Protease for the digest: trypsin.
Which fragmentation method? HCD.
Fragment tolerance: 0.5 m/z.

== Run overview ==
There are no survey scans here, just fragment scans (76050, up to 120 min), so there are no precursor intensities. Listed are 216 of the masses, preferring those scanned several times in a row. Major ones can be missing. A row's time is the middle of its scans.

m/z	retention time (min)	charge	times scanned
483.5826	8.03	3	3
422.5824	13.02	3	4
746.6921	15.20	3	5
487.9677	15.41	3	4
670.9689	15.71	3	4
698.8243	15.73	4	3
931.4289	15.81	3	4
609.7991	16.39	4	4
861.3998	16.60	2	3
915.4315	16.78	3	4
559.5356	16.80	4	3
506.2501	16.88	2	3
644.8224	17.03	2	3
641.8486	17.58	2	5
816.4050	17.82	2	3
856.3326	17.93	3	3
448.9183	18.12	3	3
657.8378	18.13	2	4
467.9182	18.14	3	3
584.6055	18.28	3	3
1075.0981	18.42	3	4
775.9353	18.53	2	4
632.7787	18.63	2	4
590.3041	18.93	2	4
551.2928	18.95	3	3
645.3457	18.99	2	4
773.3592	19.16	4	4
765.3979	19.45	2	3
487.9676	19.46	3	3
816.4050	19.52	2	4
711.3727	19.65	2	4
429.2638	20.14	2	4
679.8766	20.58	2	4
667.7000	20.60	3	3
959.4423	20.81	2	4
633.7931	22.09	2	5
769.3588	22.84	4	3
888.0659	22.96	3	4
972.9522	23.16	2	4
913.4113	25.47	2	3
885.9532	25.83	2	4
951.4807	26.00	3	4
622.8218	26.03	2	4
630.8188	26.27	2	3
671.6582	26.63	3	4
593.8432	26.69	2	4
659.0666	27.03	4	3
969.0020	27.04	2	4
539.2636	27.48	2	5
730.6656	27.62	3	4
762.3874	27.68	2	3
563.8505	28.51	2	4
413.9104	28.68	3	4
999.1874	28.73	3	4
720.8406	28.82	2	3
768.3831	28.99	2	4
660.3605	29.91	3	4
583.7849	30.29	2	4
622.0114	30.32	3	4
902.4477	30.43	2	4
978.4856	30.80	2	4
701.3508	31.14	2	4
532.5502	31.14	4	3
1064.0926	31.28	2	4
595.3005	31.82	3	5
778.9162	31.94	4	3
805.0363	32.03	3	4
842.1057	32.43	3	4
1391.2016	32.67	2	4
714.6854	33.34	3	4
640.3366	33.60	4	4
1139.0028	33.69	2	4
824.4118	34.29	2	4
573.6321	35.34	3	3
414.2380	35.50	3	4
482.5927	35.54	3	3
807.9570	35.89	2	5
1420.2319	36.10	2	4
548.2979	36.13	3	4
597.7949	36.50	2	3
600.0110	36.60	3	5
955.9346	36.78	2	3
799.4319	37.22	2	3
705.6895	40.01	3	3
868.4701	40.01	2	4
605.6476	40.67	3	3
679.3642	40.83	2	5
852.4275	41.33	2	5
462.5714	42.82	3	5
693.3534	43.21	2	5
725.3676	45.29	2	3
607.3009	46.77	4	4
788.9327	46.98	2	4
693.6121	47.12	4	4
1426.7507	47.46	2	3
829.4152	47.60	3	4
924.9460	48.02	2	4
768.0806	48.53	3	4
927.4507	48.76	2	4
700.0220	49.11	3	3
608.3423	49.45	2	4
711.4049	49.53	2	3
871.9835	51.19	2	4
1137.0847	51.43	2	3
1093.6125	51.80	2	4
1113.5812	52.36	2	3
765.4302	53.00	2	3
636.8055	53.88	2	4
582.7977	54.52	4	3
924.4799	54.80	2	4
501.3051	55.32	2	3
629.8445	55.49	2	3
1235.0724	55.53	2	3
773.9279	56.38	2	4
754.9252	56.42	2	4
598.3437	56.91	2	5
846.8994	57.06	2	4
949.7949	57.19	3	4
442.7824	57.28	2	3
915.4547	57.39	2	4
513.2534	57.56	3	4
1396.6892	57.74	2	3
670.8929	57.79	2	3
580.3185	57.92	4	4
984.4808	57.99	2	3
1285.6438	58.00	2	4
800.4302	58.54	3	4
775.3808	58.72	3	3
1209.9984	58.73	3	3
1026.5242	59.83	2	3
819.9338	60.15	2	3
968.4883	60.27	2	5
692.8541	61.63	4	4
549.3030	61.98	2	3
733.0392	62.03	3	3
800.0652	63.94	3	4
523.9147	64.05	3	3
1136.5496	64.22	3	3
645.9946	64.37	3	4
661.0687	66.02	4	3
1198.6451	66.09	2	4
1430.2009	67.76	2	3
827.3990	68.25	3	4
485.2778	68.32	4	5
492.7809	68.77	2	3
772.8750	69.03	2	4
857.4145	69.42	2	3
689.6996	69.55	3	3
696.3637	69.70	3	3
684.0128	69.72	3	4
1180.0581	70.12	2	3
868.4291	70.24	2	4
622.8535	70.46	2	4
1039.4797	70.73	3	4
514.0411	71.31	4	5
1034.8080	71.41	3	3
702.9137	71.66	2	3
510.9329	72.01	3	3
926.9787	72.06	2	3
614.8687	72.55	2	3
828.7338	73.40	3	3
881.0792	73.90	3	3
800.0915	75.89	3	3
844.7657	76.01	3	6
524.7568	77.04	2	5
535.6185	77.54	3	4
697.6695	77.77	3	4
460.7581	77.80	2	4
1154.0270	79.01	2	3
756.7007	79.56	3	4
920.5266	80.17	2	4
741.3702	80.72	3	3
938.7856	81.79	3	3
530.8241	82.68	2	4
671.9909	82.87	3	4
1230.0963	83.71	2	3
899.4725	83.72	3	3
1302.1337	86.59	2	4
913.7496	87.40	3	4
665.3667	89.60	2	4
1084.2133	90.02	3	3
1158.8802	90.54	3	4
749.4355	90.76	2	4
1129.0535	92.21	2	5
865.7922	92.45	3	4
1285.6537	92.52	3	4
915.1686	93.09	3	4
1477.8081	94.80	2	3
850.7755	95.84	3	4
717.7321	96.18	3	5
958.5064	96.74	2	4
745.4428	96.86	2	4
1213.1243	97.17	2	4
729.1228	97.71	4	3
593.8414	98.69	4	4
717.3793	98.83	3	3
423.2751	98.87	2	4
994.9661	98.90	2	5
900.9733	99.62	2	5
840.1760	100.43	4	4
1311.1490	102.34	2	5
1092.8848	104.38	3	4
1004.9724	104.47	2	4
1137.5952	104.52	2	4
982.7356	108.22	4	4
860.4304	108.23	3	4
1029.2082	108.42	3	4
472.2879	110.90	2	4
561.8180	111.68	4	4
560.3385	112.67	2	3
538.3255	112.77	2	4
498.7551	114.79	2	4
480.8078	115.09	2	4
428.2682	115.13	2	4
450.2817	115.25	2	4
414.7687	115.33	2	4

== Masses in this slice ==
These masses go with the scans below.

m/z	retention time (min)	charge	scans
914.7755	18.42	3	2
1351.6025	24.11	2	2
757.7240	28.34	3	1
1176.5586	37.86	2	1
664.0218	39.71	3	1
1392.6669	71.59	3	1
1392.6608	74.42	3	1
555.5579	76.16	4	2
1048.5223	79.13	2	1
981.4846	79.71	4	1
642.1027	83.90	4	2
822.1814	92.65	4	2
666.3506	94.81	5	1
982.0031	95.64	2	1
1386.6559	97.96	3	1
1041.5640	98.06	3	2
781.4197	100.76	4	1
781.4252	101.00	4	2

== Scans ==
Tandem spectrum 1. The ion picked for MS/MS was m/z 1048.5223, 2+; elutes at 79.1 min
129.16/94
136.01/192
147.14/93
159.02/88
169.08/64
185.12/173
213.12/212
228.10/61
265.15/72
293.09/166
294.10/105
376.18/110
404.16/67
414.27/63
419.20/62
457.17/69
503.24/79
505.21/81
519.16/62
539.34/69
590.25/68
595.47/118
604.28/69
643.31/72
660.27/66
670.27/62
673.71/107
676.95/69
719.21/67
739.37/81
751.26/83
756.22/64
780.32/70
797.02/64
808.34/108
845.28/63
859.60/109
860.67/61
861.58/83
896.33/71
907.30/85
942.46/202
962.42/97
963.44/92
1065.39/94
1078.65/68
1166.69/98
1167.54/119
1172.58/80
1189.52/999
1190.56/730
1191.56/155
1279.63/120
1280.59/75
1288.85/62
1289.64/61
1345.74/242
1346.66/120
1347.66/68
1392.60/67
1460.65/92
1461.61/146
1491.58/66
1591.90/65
Peptide candidates:
* VLYEMDGVPEELAREAFK (confident, 99%)
What each peak is: 129.16 y1-H2O | 136.01 immonium Y | 147.14 y1 | 185.12 a2 | 213.12 b2 | 376.18 b3 | 505.21 b4 | 595.47 y10^2+ | 673.71 y12^2+ | 751.26 b6 | 780.32 a7 | 808.34 b7 | 907.30 b8 | 942.46 y16^2+ | 1172.58 y10-NH3 | 1189.52 y10 | 1190.56 y10 isotope | 1345.74 y12 | 1346.66 y12 isotope | 1460.65 y13 | 1591.90 y14

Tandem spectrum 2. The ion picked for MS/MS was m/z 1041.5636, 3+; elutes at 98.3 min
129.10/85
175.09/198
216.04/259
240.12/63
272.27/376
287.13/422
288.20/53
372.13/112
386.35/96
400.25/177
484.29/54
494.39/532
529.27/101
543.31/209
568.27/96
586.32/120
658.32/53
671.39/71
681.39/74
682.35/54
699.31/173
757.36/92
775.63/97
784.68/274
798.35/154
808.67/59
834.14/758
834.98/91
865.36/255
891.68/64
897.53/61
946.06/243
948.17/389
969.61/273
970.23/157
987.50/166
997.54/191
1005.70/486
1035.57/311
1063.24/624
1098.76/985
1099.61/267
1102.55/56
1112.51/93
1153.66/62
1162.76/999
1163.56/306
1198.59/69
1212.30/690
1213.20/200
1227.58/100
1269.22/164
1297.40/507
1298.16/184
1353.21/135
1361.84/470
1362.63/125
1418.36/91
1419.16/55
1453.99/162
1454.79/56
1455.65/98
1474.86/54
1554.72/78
Peptide candidates:
* SQAIEGLVKANDIDVPSALIDSEVDVLRR (confident, 98%)
What each peak is: 175.09 y1 | 216.04 b2 | 272.27 y4^2+ | 287.13 b3 | 372.13 a4 | 400.25 b4 | 529.27 b5 | 543.31 y4 | 568.27 b6-H2O | 586.32 b6 | 658.32 y5 | 681.39 b7-H2O | 699.31 b7 | 757.36 y6 | 798.35 b8 | 808.67 y22^3+ | 970.23 y27^3+ | 997.54 b10 | 1035.57 precursor-H2O^3+ | 1063.24 y19^2+ | 1098.76 y20^2+ | 1162.76 y21^2+ | 1198.59 a12 | 1212.30 y22^2+ | 1269.22 y23^2+ | 1297.40 y24^2+ | 1353.21 y25-H2O^2+ | 1474.86 b28^2+

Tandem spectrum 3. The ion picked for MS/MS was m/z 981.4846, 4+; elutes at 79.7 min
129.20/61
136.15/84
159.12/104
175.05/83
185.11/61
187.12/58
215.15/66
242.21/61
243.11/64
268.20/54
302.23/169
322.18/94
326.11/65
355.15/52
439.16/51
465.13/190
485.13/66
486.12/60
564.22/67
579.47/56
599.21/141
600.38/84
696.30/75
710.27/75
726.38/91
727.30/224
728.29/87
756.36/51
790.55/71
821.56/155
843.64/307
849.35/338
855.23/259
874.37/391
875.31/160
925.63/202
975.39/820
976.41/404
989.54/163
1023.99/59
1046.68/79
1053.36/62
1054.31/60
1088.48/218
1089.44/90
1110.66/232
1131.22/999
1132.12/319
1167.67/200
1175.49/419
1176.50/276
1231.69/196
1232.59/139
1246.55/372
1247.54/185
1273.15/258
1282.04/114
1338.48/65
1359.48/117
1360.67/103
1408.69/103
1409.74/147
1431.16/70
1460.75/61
Peptide candidates:
* WSDGLHQAVEAKEGVEIQNENQTLASITFQNYFR (likely, 65%)
* WSDGLHQAVEAKEGVQIQNENQTLASITFQNYFR isolated at M+1 (unlikely, 30%)
What each peak is for the first candidate: 136.15 immonium Y | 159.12 immonium W | 175.05 y1 | 243.11 y3^2+ | 322.18 y2 | 485.13 y3 | 599.21 y4 | 696.30 b6 | 710.27 y5-NH3 | 726.38 b13^2+ | 727.30 y5 | 728.29 y5 isotope | 874.37 y6 | 875.31 y6 isotope | 925.63 b17^2+ | 975.39 y7 | 976.41 y7 isotope | 989.54 b18^2+ | 1046.68 b19^2+ | 1088.48 y8 | 1089.44 y8 isotope | 1175.49 y9 | 1246.55 y10 | 1247.54 y10 isotope | 1460.75 y12

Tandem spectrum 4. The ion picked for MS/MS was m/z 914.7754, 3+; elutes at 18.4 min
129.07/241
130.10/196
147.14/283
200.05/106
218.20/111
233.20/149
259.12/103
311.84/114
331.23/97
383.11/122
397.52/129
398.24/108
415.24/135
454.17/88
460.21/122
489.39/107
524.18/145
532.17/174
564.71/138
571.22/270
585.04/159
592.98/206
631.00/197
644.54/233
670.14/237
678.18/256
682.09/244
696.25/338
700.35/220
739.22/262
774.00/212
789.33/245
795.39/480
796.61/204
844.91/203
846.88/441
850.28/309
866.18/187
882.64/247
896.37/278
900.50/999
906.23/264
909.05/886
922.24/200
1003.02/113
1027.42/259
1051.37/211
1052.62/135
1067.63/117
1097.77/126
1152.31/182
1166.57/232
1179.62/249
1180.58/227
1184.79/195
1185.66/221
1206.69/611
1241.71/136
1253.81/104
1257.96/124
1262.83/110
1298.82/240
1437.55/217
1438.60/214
Peptide candidates:
* RK[Carbamyl]AEEHISSSHGDVDYAQASAELAK (likely, 65%)
* [Carbamyl]-RKAEEHISSSHGDVDYAQASAELAK (unlikely, 5%)
What each peak is for the first candidate: 129.07 a1 or y1-H2O | 147.14 y1 | 200.05 y2-H2O or b3^2+ | 218.20 y2 | 331.23 y3 | 454.17 b7^2+ | 460.21 y4 | 564.71 b15^3+ | 585.04 b10^2+ | 682.09 b12^2+ or y13-H2O^2+ | 696.25 y20^3+ | 739.22 y21^3+ or b13^2+ | 789.33 b14^2+ | 846.88 b15^2+ | 866.18 b24^3+ or y17-H2O^2+ | 909.05 precursor-H2O^3+ | 1027.42 b18^2+ | 1051.37 y10 | 1166.57 y11 | 1206.69 b22^2+ | 1298.82 b24^2+ | 1437.55 y14 | 1438.60 y14 isotope

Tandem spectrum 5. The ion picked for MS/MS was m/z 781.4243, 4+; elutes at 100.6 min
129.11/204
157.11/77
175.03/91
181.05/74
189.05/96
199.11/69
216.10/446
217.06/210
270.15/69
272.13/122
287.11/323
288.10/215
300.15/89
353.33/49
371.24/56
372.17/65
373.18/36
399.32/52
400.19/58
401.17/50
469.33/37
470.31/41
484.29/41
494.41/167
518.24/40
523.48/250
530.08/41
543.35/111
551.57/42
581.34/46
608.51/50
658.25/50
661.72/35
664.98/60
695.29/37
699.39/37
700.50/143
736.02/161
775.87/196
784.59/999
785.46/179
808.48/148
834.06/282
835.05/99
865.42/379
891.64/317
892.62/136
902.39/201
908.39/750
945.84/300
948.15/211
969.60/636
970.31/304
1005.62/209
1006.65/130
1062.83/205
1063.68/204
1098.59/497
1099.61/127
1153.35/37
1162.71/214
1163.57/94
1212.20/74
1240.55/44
The same neutral mass as scan 2, at another charge, but 2 min later. Recurring here: scan 2's b2, b3, b4, b7, y1, y4, y4^2+ and y27^3+.
Peptide candidates:
* SQAIEGLVKANDIDVPSALIDSEVDVLRR (confident, 99%)
What each peak is: 157.11 y1-H2O | 175.03 y1 | 199.11 b2-NH3 | 216.10 b2 | 270.15 b3-NH3 | 272.13 y4^2+ | 287.11 b3 | 372.17 a4 | 400.19 b4 | 543.35 y4 | 699.39 b7 | 775.87 y21^3+ | 865.42 y24^3+ | 908.39 b9-H2O or y25^3+ | 970.31 y27^3+

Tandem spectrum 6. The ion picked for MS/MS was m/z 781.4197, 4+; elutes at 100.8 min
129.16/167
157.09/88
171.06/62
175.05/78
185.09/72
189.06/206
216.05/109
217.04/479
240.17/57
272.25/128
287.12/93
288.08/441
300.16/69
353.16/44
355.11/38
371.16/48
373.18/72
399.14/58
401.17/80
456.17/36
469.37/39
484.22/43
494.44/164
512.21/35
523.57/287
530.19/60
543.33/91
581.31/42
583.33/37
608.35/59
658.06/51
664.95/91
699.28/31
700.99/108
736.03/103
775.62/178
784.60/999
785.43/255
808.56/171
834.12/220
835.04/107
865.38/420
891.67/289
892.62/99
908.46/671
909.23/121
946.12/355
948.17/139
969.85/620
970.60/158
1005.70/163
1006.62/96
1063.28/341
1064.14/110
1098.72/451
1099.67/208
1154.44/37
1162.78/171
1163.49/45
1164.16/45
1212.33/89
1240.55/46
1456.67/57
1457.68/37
The same precursor as scan 5 and at about the same time. Shared peaks include that scan's b2, b3, b7, y1, y4, y4^2+, y24^3+ and y27^3+.
Peptide candidates:
* SQAIEGLVKANDIDVPSALIDSEVDVLRR (confident, 98%)
What each peak is: 157.09 y1-H2O | 175.05 y1 | 216.05 b2 | 272.25 y4^2+ | 287.12 b3 | 512.21 b5-NH3 | 543.33 y4 | 658.06 y11^2+ | 699.28 b7 | 865.38 y24^3+ | 908.46 b9-H2O or y25^3+ | 946.12 y26^3+ | 969.85 y27^3+ | 1063.28 y19^2+ | 1098.72 y20^2+ | 1163.49 y21^2+

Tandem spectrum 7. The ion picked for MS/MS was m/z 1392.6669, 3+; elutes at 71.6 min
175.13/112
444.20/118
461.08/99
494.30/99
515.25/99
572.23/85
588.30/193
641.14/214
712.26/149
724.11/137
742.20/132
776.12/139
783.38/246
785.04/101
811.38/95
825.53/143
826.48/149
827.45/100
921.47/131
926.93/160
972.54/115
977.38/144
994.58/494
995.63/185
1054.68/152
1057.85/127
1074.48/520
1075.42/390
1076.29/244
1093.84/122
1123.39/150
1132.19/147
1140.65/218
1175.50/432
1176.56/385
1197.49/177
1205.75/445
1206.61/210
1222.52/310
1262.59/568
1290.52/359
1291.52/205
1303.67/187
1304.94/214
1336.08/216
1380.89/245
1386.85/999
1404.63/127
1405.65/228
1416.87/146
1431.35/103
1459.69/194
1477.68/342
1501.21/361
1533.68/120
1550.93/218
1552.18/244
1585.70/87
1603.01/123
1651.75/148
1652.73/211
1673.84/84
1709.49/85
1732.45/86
Peptide candidates:
* VASGEAGGITQHIGAYHVETDNGM[Oxidation]ITFLDTPGHAAFTSMR (probable, 90%)
What each peak is: 175.13 y1 | 444.20 b5 | 494.30 y4 | 515.25 b6 | 572.23 b7 | 588.30 y11^2+ | 641.14 y5 | 712.26 y6 | 742.20 b9 | 776.12 y14^2+ | 783.38 y7 | 825.53 b17^2+ | 826.48 y15^2+ | 977.38 y9 | 1074.48 y10 | 1075.42 y10 isotope | 1175.50 y11 | 1176.56 y11 isotope | 1197.49 b24-H2O^2+ | 1290.52 y12 | 1291.52 y12 isotope | 1336.08 y38^3+ | 1386.85 precursor-H2O^3+ | 1477.68 y27^2+ | 1501.21 b29^2+ | 1533.68 y14-NH3 | 1552.18 b30^2+ | 1603.01 y29^2+ | 1651.75 y15

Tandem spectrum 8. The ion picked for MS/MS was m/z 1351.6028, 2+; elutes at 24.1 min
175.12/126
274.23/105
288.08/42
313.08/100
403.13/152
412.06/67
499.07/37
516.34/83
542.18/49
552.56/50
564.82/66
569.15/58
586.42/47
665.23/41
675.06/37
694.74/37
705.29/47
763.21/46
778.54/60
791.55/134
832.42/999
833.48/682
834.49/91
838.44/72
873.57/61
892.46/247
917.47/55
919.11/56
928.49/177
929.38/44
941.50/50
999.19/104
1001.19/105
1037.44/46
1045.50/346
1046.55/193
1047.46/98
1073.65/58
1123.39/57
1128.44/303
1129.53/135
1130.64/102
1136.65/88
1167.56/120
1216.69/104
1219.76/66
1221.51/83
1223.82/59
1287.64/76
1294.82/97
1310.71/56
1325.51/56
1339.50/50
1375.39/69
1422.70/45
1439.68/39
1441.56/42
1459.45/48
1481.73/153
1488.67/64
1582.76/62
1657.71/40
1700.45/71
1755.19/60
Peptide candidates:
* NDTVSSNSSNNTGNSTTETSSTLEVR (probable, 90%)
What each peak is: 175.12 y1 | 274.23 y2 | 313.08 b3-H2O | 403.13 y3 | 412.06 b4-H2O | 516.34 y4 | 791.55 y7 | 892.46 y8 or b9 | 1221.51 b12 | 1223.82 y11 | 1294.82 y25^2+ | 1310.71 y12 | 1481.73 y14 | 1582.76 y15

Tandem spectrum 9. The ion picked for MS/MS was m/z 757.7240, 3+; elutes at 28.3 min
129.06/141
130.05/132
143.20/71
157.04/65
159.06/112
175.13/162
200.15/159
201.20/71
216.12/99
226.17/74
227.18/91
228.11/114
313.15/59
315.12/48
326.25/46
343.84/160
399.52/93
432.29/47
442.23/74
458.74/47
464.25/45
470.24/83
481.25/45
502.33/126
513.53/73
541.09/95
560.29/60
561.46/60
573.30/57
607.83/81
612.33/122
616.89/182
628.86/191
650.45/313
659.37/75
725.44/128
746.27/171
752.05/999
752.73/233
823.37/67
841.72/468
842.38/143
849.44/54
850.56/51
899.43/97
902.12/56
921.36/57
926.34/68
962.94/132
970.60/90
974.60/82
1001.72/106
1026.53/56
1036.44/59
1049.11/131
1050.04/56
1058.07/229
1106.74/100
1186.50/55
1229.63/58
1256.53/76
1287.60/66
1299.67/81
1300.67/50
Peptide candidates:
* RIAEAAWQVNESTENIGARR (confident, 99%)
What each peak is: 129.06 a1 | 159.06 immonium W | 175.13 y1 | 343.84 y6^2+ | 458.74 y8^2+ | 470.24 b4 | 502.33 y9^2+ | 541.09 b5 | 612.33 b6 | 752.05 precursor-H2O^3+ | 841.72 b15-H2O^2+ | 899.43 y8-NH3 | 1001.72 y18^2+ | 1049.11 b19^2+ or y19-H2O^2+ | 1058.07 y19^2+ | 1229.63 y11-NH3

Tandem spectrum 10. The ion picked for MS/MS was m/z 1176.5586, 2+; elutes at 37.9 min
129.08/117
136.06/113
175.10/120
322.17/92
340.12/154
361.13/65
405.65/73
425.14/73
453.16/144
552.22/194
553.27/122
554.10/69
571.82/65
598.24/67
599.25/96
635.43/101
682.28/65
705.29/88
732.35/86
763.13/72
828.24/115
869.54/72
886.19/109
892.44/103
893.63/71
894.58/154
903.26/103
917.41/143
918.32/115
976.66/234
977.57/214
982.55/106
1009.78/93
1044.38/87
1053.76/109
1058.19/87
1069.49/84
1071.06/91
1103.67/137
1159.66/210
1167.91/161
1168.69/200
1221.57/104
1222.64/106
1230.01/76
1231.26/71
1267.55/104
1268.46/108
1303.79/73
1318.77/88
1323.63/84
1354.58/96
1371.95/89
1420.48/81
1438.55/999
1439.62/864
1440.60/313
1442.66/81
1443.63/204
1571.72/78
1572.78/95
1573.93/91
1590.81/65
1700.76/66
Peptide candidates:
* HSDLVTKEASFEYLQNEGER (probable, 90%)
What each peak is: 136.06 immonium Y | 175.10 y1 | 322.17 b3-H2O | 340.12 b3 | 361.13 y3 | 425.14 a4 | 453.16 b4 | 552.22 b5 | 635.43 b6-H2O | 732.35 y6 | 828.24 y7-NH3 | 892.44 b8-H2O | 893.63 b8-H2O isotope | 1267.55 y10-NH3 | 1354.58 y11-NH3 | 1442.66 y12 | 1571.72 y13 | 1572.78 y13 isotope

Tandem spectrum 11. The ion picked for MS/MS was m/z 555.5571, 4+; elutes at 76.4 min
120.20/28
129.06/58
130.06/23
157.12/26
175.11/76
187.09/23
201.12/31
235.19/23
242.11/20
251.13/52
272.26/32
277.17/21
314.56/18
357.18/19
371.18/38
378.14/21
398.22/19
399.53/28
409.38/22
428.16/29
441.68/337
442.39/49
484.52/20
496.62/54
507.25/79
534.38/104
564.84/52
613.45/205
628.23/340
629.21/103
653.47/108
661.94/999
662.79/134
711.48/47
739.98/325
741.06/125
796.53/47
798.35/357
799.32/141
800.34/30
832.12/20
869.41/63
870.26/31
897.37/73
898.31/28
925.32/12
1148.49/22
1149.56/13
Peptide candidates:
* RAEAEALGVPPDLIEDVLRR (confident, 99%)
What each peak is: 129.06 a1 | 175.11 y1 | 272.26 y4^2+ | 357.18 b3 | 371.18 b7^2+ | 428.16 b4 | 441.68 y11^3+ | 507.25 y8^2+ | 564.84 y9^2+ | 613.45 y10^2+ | 628.23 b6 | 629.21 b6 isotope | 653.47 y11-NH3^2+ | 661.94 y11^2+ | 711.48 y12^2+ | 739.98 y13^2+ | 796.53 y14^2+ | 798.35 b8 | 799.32 b8 isotope | 869.41 a9 | 897.37 b9 | 898.31 b9 isotope

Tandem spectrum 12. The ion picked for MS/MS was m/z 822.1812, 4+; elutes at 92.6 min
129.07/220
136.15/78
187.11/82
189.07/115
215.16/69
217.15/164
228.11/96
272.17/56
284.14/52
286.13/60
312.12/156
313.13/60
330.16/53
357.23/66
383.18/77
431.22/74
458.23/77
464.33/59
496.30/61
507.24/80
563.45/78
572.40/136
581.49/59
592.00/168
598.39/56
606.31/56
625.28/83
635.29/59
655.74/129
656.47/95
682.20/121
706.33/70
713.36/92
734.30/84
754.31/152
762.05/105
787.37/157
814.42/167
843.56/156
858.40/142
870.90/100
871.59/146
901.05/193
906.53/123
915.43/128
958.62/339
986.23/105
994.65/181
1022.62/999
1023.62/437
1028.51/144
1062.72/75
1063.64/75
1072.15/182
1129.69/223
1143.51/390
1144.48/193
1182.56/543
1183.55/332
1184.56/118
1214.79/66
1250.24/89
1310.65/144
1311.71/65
Peptide candidates:
* DTLTDKIAGLDVGADDYLVKPFALEELHAR (confident, 99%)
What each peak is: 136.15 immonium Y | 189.07 a2 | 217.15 b2 | 228.11 y2-H2O | 312.12 b3-H2O | 330.16 b3 | 383.18 y3 | 431.22 b4 | 458.23 b9^2+ | 496.30 y4 | 572.40 b11^2+ | 592.00 y10^2+ | 625.28 y5 | 655.74 y11^2+ | 682.20 y18^3+ | 734.30 b15-H2O^2+ or b21^3+ | 754.31 y6 | 762.05 y13^2+ | 787.37 b7 | 843.56 y14^2+ | 858.40 b8 | 871.59 y24^3+ | 901.05 y15^2+ | 915.43 b9 | 958.62 y16^2+ | 986.23 y27^3+ | 1022.62 y18^2+ | 1028.51 b10 | 1072.15 y19^2+ | 1129.69 y20^2+ | 1143.51 b11 | 1144.48 b11 isotope | 1182.56 y10 | 1183.55 y10 isotope | 1214.79 y22^2+ | 1250.24 y23^2+ | 1310.65 y11 | 1311.71 y11 isotope

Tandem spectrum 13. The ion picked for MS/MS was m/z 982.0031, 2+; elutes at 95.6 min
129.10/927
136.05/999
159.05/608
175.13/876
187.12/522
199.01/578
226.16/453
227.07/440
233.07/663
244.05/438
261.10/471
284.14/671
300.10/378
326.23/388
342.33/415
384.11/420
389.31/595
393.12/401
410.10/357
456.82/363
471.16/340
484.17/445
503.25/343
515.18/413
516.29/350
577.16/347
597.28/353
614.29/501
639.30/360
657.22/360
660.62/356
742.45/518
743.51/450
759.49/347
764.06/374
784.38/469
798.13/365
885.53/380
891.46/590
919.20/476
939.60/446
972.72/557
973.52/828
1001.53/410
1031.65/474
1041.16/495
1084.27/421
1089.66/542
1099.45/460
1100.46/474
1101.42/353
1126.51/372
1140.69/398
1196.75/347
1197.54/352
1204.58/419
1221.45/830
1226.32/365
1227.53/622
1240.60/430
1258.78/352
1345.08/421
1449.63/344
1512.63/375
Peptide candidates:
* VSRGDMLSMEDVLEILR (probable, 90%)
What each peak is: 159.05 a2 | 175.13 y1 | 187.12 b2 | 515.18 b5 | 742.45 y6 | 759.49 b7 | 972.72 precursor-H2O^2+ | 1204.58 y10 | 1221.45 b11

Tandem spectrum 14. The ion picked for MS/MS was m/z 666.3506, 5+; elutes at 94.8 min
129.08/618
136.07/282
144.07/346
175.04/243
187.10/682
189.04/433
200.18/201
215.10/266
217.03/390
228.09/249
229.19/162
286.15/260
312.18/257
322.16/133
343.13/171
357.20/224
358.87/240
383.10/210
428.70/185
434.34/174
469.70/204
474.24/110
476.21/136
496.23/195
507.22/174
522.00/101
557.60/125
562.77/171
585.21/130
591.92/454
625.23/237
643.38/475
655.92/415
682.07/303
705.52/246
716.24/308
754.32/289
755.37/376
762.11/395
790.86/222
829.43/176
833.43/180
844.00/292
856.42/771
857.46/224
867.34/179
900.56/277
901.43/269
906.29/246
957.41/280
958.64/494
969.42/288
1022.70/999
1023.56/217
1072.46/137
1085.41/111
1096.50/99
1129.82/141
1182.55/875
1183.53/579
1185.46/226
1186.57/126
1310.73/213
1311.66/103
Compared with scan 12, the neutral mass is about 42.02 Da heavier. The peaks in common include that scan's y11, y11^2+, y13^2+, y16^2+, y18^2+, y18^3+, y19^2+ and y20^2+. Moved by the same mass: that scan's b7 to 829.43, b9 to 957.41, b11 to 1185.46.
Peptide candidates:
* DTLTDK[Acetyl]IAGLDVGADDYLVKPFALEELHAR (likely, 80%)
What each peak is: 136.07 immonium Y | 175.04 y1 | 189.04 a2 | 217.03 b2 | 228.09 y2-H2O | 312.18 b3-H2O | 358.87 b6^2+ | 383.10 y3 | 434.34 y7^2+ | 469.70 y8^2+ | 496.23 y4 | 591.92 y10^2+ | 625.23 y5 | 655.92 y11^2+ | 682.07 y18^3+ | 705.52 y12^2+ | 716.24 b6 | 754.32 y6 | 755.37 b15-H2O^2+ | 762.11 y13^2+ | 829.43 b7 | 867.34 y7 | 957.41 b9 | 958.64 y16^2+ | 1022.70 y18^2+ | 1072.46 y19^2+ | 1085.41 y9 | 1129.82 y20^2+ | 1182.55 y10 | 1183.53 y10 isotope | 1185.46 b11 | 1186.57 b11 isotope | 1310.73 y11 | 1311.66 y11 isotope

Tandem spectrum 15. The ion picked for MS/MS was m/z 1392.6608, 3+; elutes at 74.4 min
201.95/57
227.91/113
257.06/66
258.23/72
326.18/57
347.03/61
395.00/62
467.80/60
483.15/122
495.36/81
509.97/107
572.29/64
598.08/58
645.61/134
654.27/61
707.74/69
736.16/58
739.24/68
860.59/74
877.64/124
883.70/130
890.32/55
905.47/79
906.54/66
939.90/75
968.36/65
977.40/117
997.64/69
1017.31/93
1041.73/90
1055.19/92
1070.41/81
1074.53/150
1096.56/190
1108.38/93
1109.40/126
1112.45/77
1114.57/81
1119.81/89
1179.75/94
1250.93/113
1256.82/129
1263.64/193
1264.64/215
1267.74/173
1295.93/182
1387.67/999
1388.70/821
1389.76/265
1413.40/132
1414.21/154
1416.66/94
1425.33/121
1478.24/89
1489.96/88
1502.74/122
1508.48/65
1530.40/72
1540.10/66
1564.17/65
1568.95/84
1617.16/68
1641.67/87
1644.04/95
Peptide candidates:
* VASGEAGGITQHIGAYHVETDNGM[Oxidation]ITFLDTPGHAAFTSMR (unlikely, 35%)
What each peak is: 258.23 b3 | 572.29 b7 | 977.40 y9 | 1074.53 y10 | 1108.38 b12 | 1414.21 y25^2+ | 1478.24 y27^2+

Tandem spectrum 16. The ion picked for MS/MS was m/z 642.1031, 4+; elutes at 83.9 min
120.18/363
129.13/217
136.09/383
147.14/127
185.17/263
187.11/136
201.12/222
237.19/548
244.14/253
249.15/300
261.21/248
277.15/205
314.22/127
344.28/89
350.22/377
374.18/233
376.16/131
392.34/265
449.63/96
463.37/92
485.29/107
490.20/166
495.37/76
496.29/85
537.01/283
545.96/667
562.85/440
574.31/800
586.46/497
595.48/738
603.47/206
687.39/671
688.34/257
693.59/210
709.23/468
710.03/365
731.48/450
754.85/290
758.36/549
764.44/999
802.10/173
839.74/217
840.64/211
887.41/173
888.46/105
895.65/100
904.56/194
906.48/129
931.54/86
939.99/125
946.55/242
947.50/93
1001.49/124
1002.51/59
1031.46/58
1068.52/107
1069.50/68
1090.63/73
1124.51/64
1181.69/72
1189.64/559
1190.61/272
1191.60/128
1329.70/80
Peptide candidates:
* VHIINLEK[Acetyl]TVPMFNEALAELNK (possible, 55%)
What each peak is: 120.18 immonium F | 129.13 y1-H2O | 147.14 y1 | 237.19 b2 | 244.14 y2-NH3 | 261.21 y2 | 344.28 y6^2+ | 350.22 b3 | 374.18 y3 | 463.37 b4 | 485.29 y4-H2O | 495.37 b8^2+ | 545.96 b9^2+ | 574.31 y5 | 595.48 b10^2+ | 603.47 b15^3+ | 687.39 y6 | 688.34 y6 isotope | 709.23 b12^2+ | 731.48 b19^3+ | 758.36 y7 | 887.41 y8 | 888.46 y8 isotope | 895.65 b15-H2O^2+ | 904.56 b15^2+ | 939.99 b16^2+ | 1001.49 y9 | 1002.51 y9 isotope | 1090.63 b9 | 1189.64 b10 | 1190.61 b10 isotope

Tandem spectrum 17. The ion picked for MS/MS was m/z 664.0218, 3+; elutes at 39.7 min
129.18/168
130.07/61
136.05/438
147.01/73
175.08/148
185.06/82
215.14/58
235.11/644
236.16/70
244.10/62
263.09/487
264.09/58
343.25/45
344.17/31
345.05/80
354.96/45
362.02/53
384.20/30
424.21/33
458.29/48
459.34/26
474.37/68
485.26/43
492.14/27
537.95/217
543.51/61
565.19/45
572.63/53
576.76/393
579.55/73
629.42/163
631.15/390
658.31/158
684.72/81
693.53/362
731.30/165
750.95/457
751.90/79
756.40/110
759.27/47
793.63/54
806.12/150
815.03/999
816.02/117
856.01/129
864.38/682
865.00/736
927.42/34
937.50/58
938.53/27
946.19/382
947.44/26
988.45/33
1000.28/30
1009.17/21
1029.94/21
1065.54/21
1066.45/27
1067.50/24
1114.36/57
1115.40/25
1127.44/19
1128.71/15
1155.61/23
Peptide candidates:
* VYVQDKLREQGAELWR (confident, 99%)
What each peak is: 136.05 immonium Y | 175.08 y1 | 235.11 a2 | 263.09 b2 | 362.02 b3 | 474.37 y3 | 576.76 y14^3+ | 629.42 y10^2+ | 631.15 y15^3+ | 658.31 precursor-H2O^3+ | 684.72 y11-H2O^2+ or y11-NH3^2+ | 693.53 y11^2+ | 731.30 y6 | 750.95 y12^2+ | 806.12 y13-H2O^2+ | 815.03 y13^2+ | 864.38 y14^2+ | 946.19 y15^2+ | 988.45 y8

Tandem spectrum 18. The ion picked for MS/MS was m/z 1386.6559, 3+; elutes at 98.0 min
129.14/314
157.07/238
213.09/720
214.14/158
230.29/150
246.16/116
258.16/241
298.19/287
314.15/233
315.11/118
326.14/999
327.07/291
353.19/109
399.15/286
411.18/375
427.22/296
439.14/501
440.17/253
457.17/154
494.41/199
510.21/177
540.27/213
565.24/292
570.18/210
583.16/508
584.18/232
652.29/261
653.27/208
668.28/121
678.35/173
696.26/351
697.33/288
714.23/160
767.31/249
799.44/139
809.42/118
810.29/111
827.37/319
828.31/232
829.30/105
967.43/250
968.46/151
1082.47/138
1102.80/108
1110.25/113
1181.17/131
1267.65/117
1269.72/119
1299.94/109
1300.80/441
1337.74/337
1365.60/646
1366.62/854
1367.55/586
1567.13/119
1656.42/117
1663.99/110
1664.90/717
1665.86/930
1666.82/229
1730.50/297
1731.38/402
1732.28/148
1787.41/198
Peptide candidates:
* GVTPDIVM[Oxidation]PTGNEETETGEKFEDNALPWDSIDAATYVK isolated at M+2 (possible, 60%)
* GVTPDIVM[Oxidation]PTGN[Deamidated]EETETGEKFEDNALPWDSIDAATYVK isolated at M+1 (unlikely, 20%)
What each peak is for the first candidate: 129.14 a2 or y1-H2O | 157.07 b2 | 246.16 y2 | 258.16 b3 | 510.21 y4 | 565.24 b6-H2O | 583.16 b6 | 584.18 b6 isotope | 652.29 y6 | 767.31 y7 | 967.43 y9 | 968.46 y9 isotope | 1082.47 y10 | 1299.94 y23^2+ | 1365.60 y12 | 1663.99 y15 or y30^2+ | 1787.41 y32^2+

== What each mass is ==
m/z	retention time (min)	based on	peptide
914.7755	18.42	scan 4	RK[Carbamyl]AEEHISSSHGDVDYAQASAELAK (uncertain)
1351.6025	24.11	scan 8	NDTVSSNSSNNTGNSTTETSSTLEVR
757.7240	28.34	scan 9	RIAEAAWQVNESTENIGARR
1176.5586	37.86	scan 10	HSDLVTKEASFEYLQNEGER
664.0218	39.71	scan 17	VYVQDKLREQGAELWR
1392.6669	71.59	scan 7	VASGEAGGITQHIGAYHVETDNGM[Oxidation]ITFLDTPGHAAFTSMR
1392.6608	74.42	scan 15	VASGEAGGITQHIGAYHVETDNGM[Oxidation]ITFLDTPGHAAFTSMR (only a guess)
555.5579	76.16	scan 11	RAEAEALGVPPDLIEDVLRR
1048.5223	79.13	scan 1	VLYEMDGVPEELAREAFK
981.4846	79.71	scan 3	WSDGLHQAVEAKEGVEIQNENQTLASITFQNYFR (uncertain)
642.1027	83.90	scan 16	VHIINLEK[Acetyl]TVPMFNEALAELNK (uncertain)
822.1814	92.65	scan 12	DTLTDKIAGLDVGADDYLVKPFALEELHAR
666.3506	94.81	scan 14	DTLTDK[Acetyl]IAGLDVGADDYLVKPFALEELHAR (uncertain)
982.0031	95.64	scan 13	VSRGDMLSMEDVLEILR
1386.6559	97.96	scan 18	GVTPDIVM[Oxidation]PTGNEETETGEKFEDNALPWDSIDAATYVK isolated at M+2 (uncertain)
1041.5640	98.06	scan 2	SQAIEGLVKANDIDVPSALIDSEVDVLRR
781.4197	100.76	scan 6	SQAIEGLVKANDIDVPSALIDSEVDVLRR
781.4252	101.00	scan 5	SQAIEGLVKANDIDVPSALIDSEVDVLRR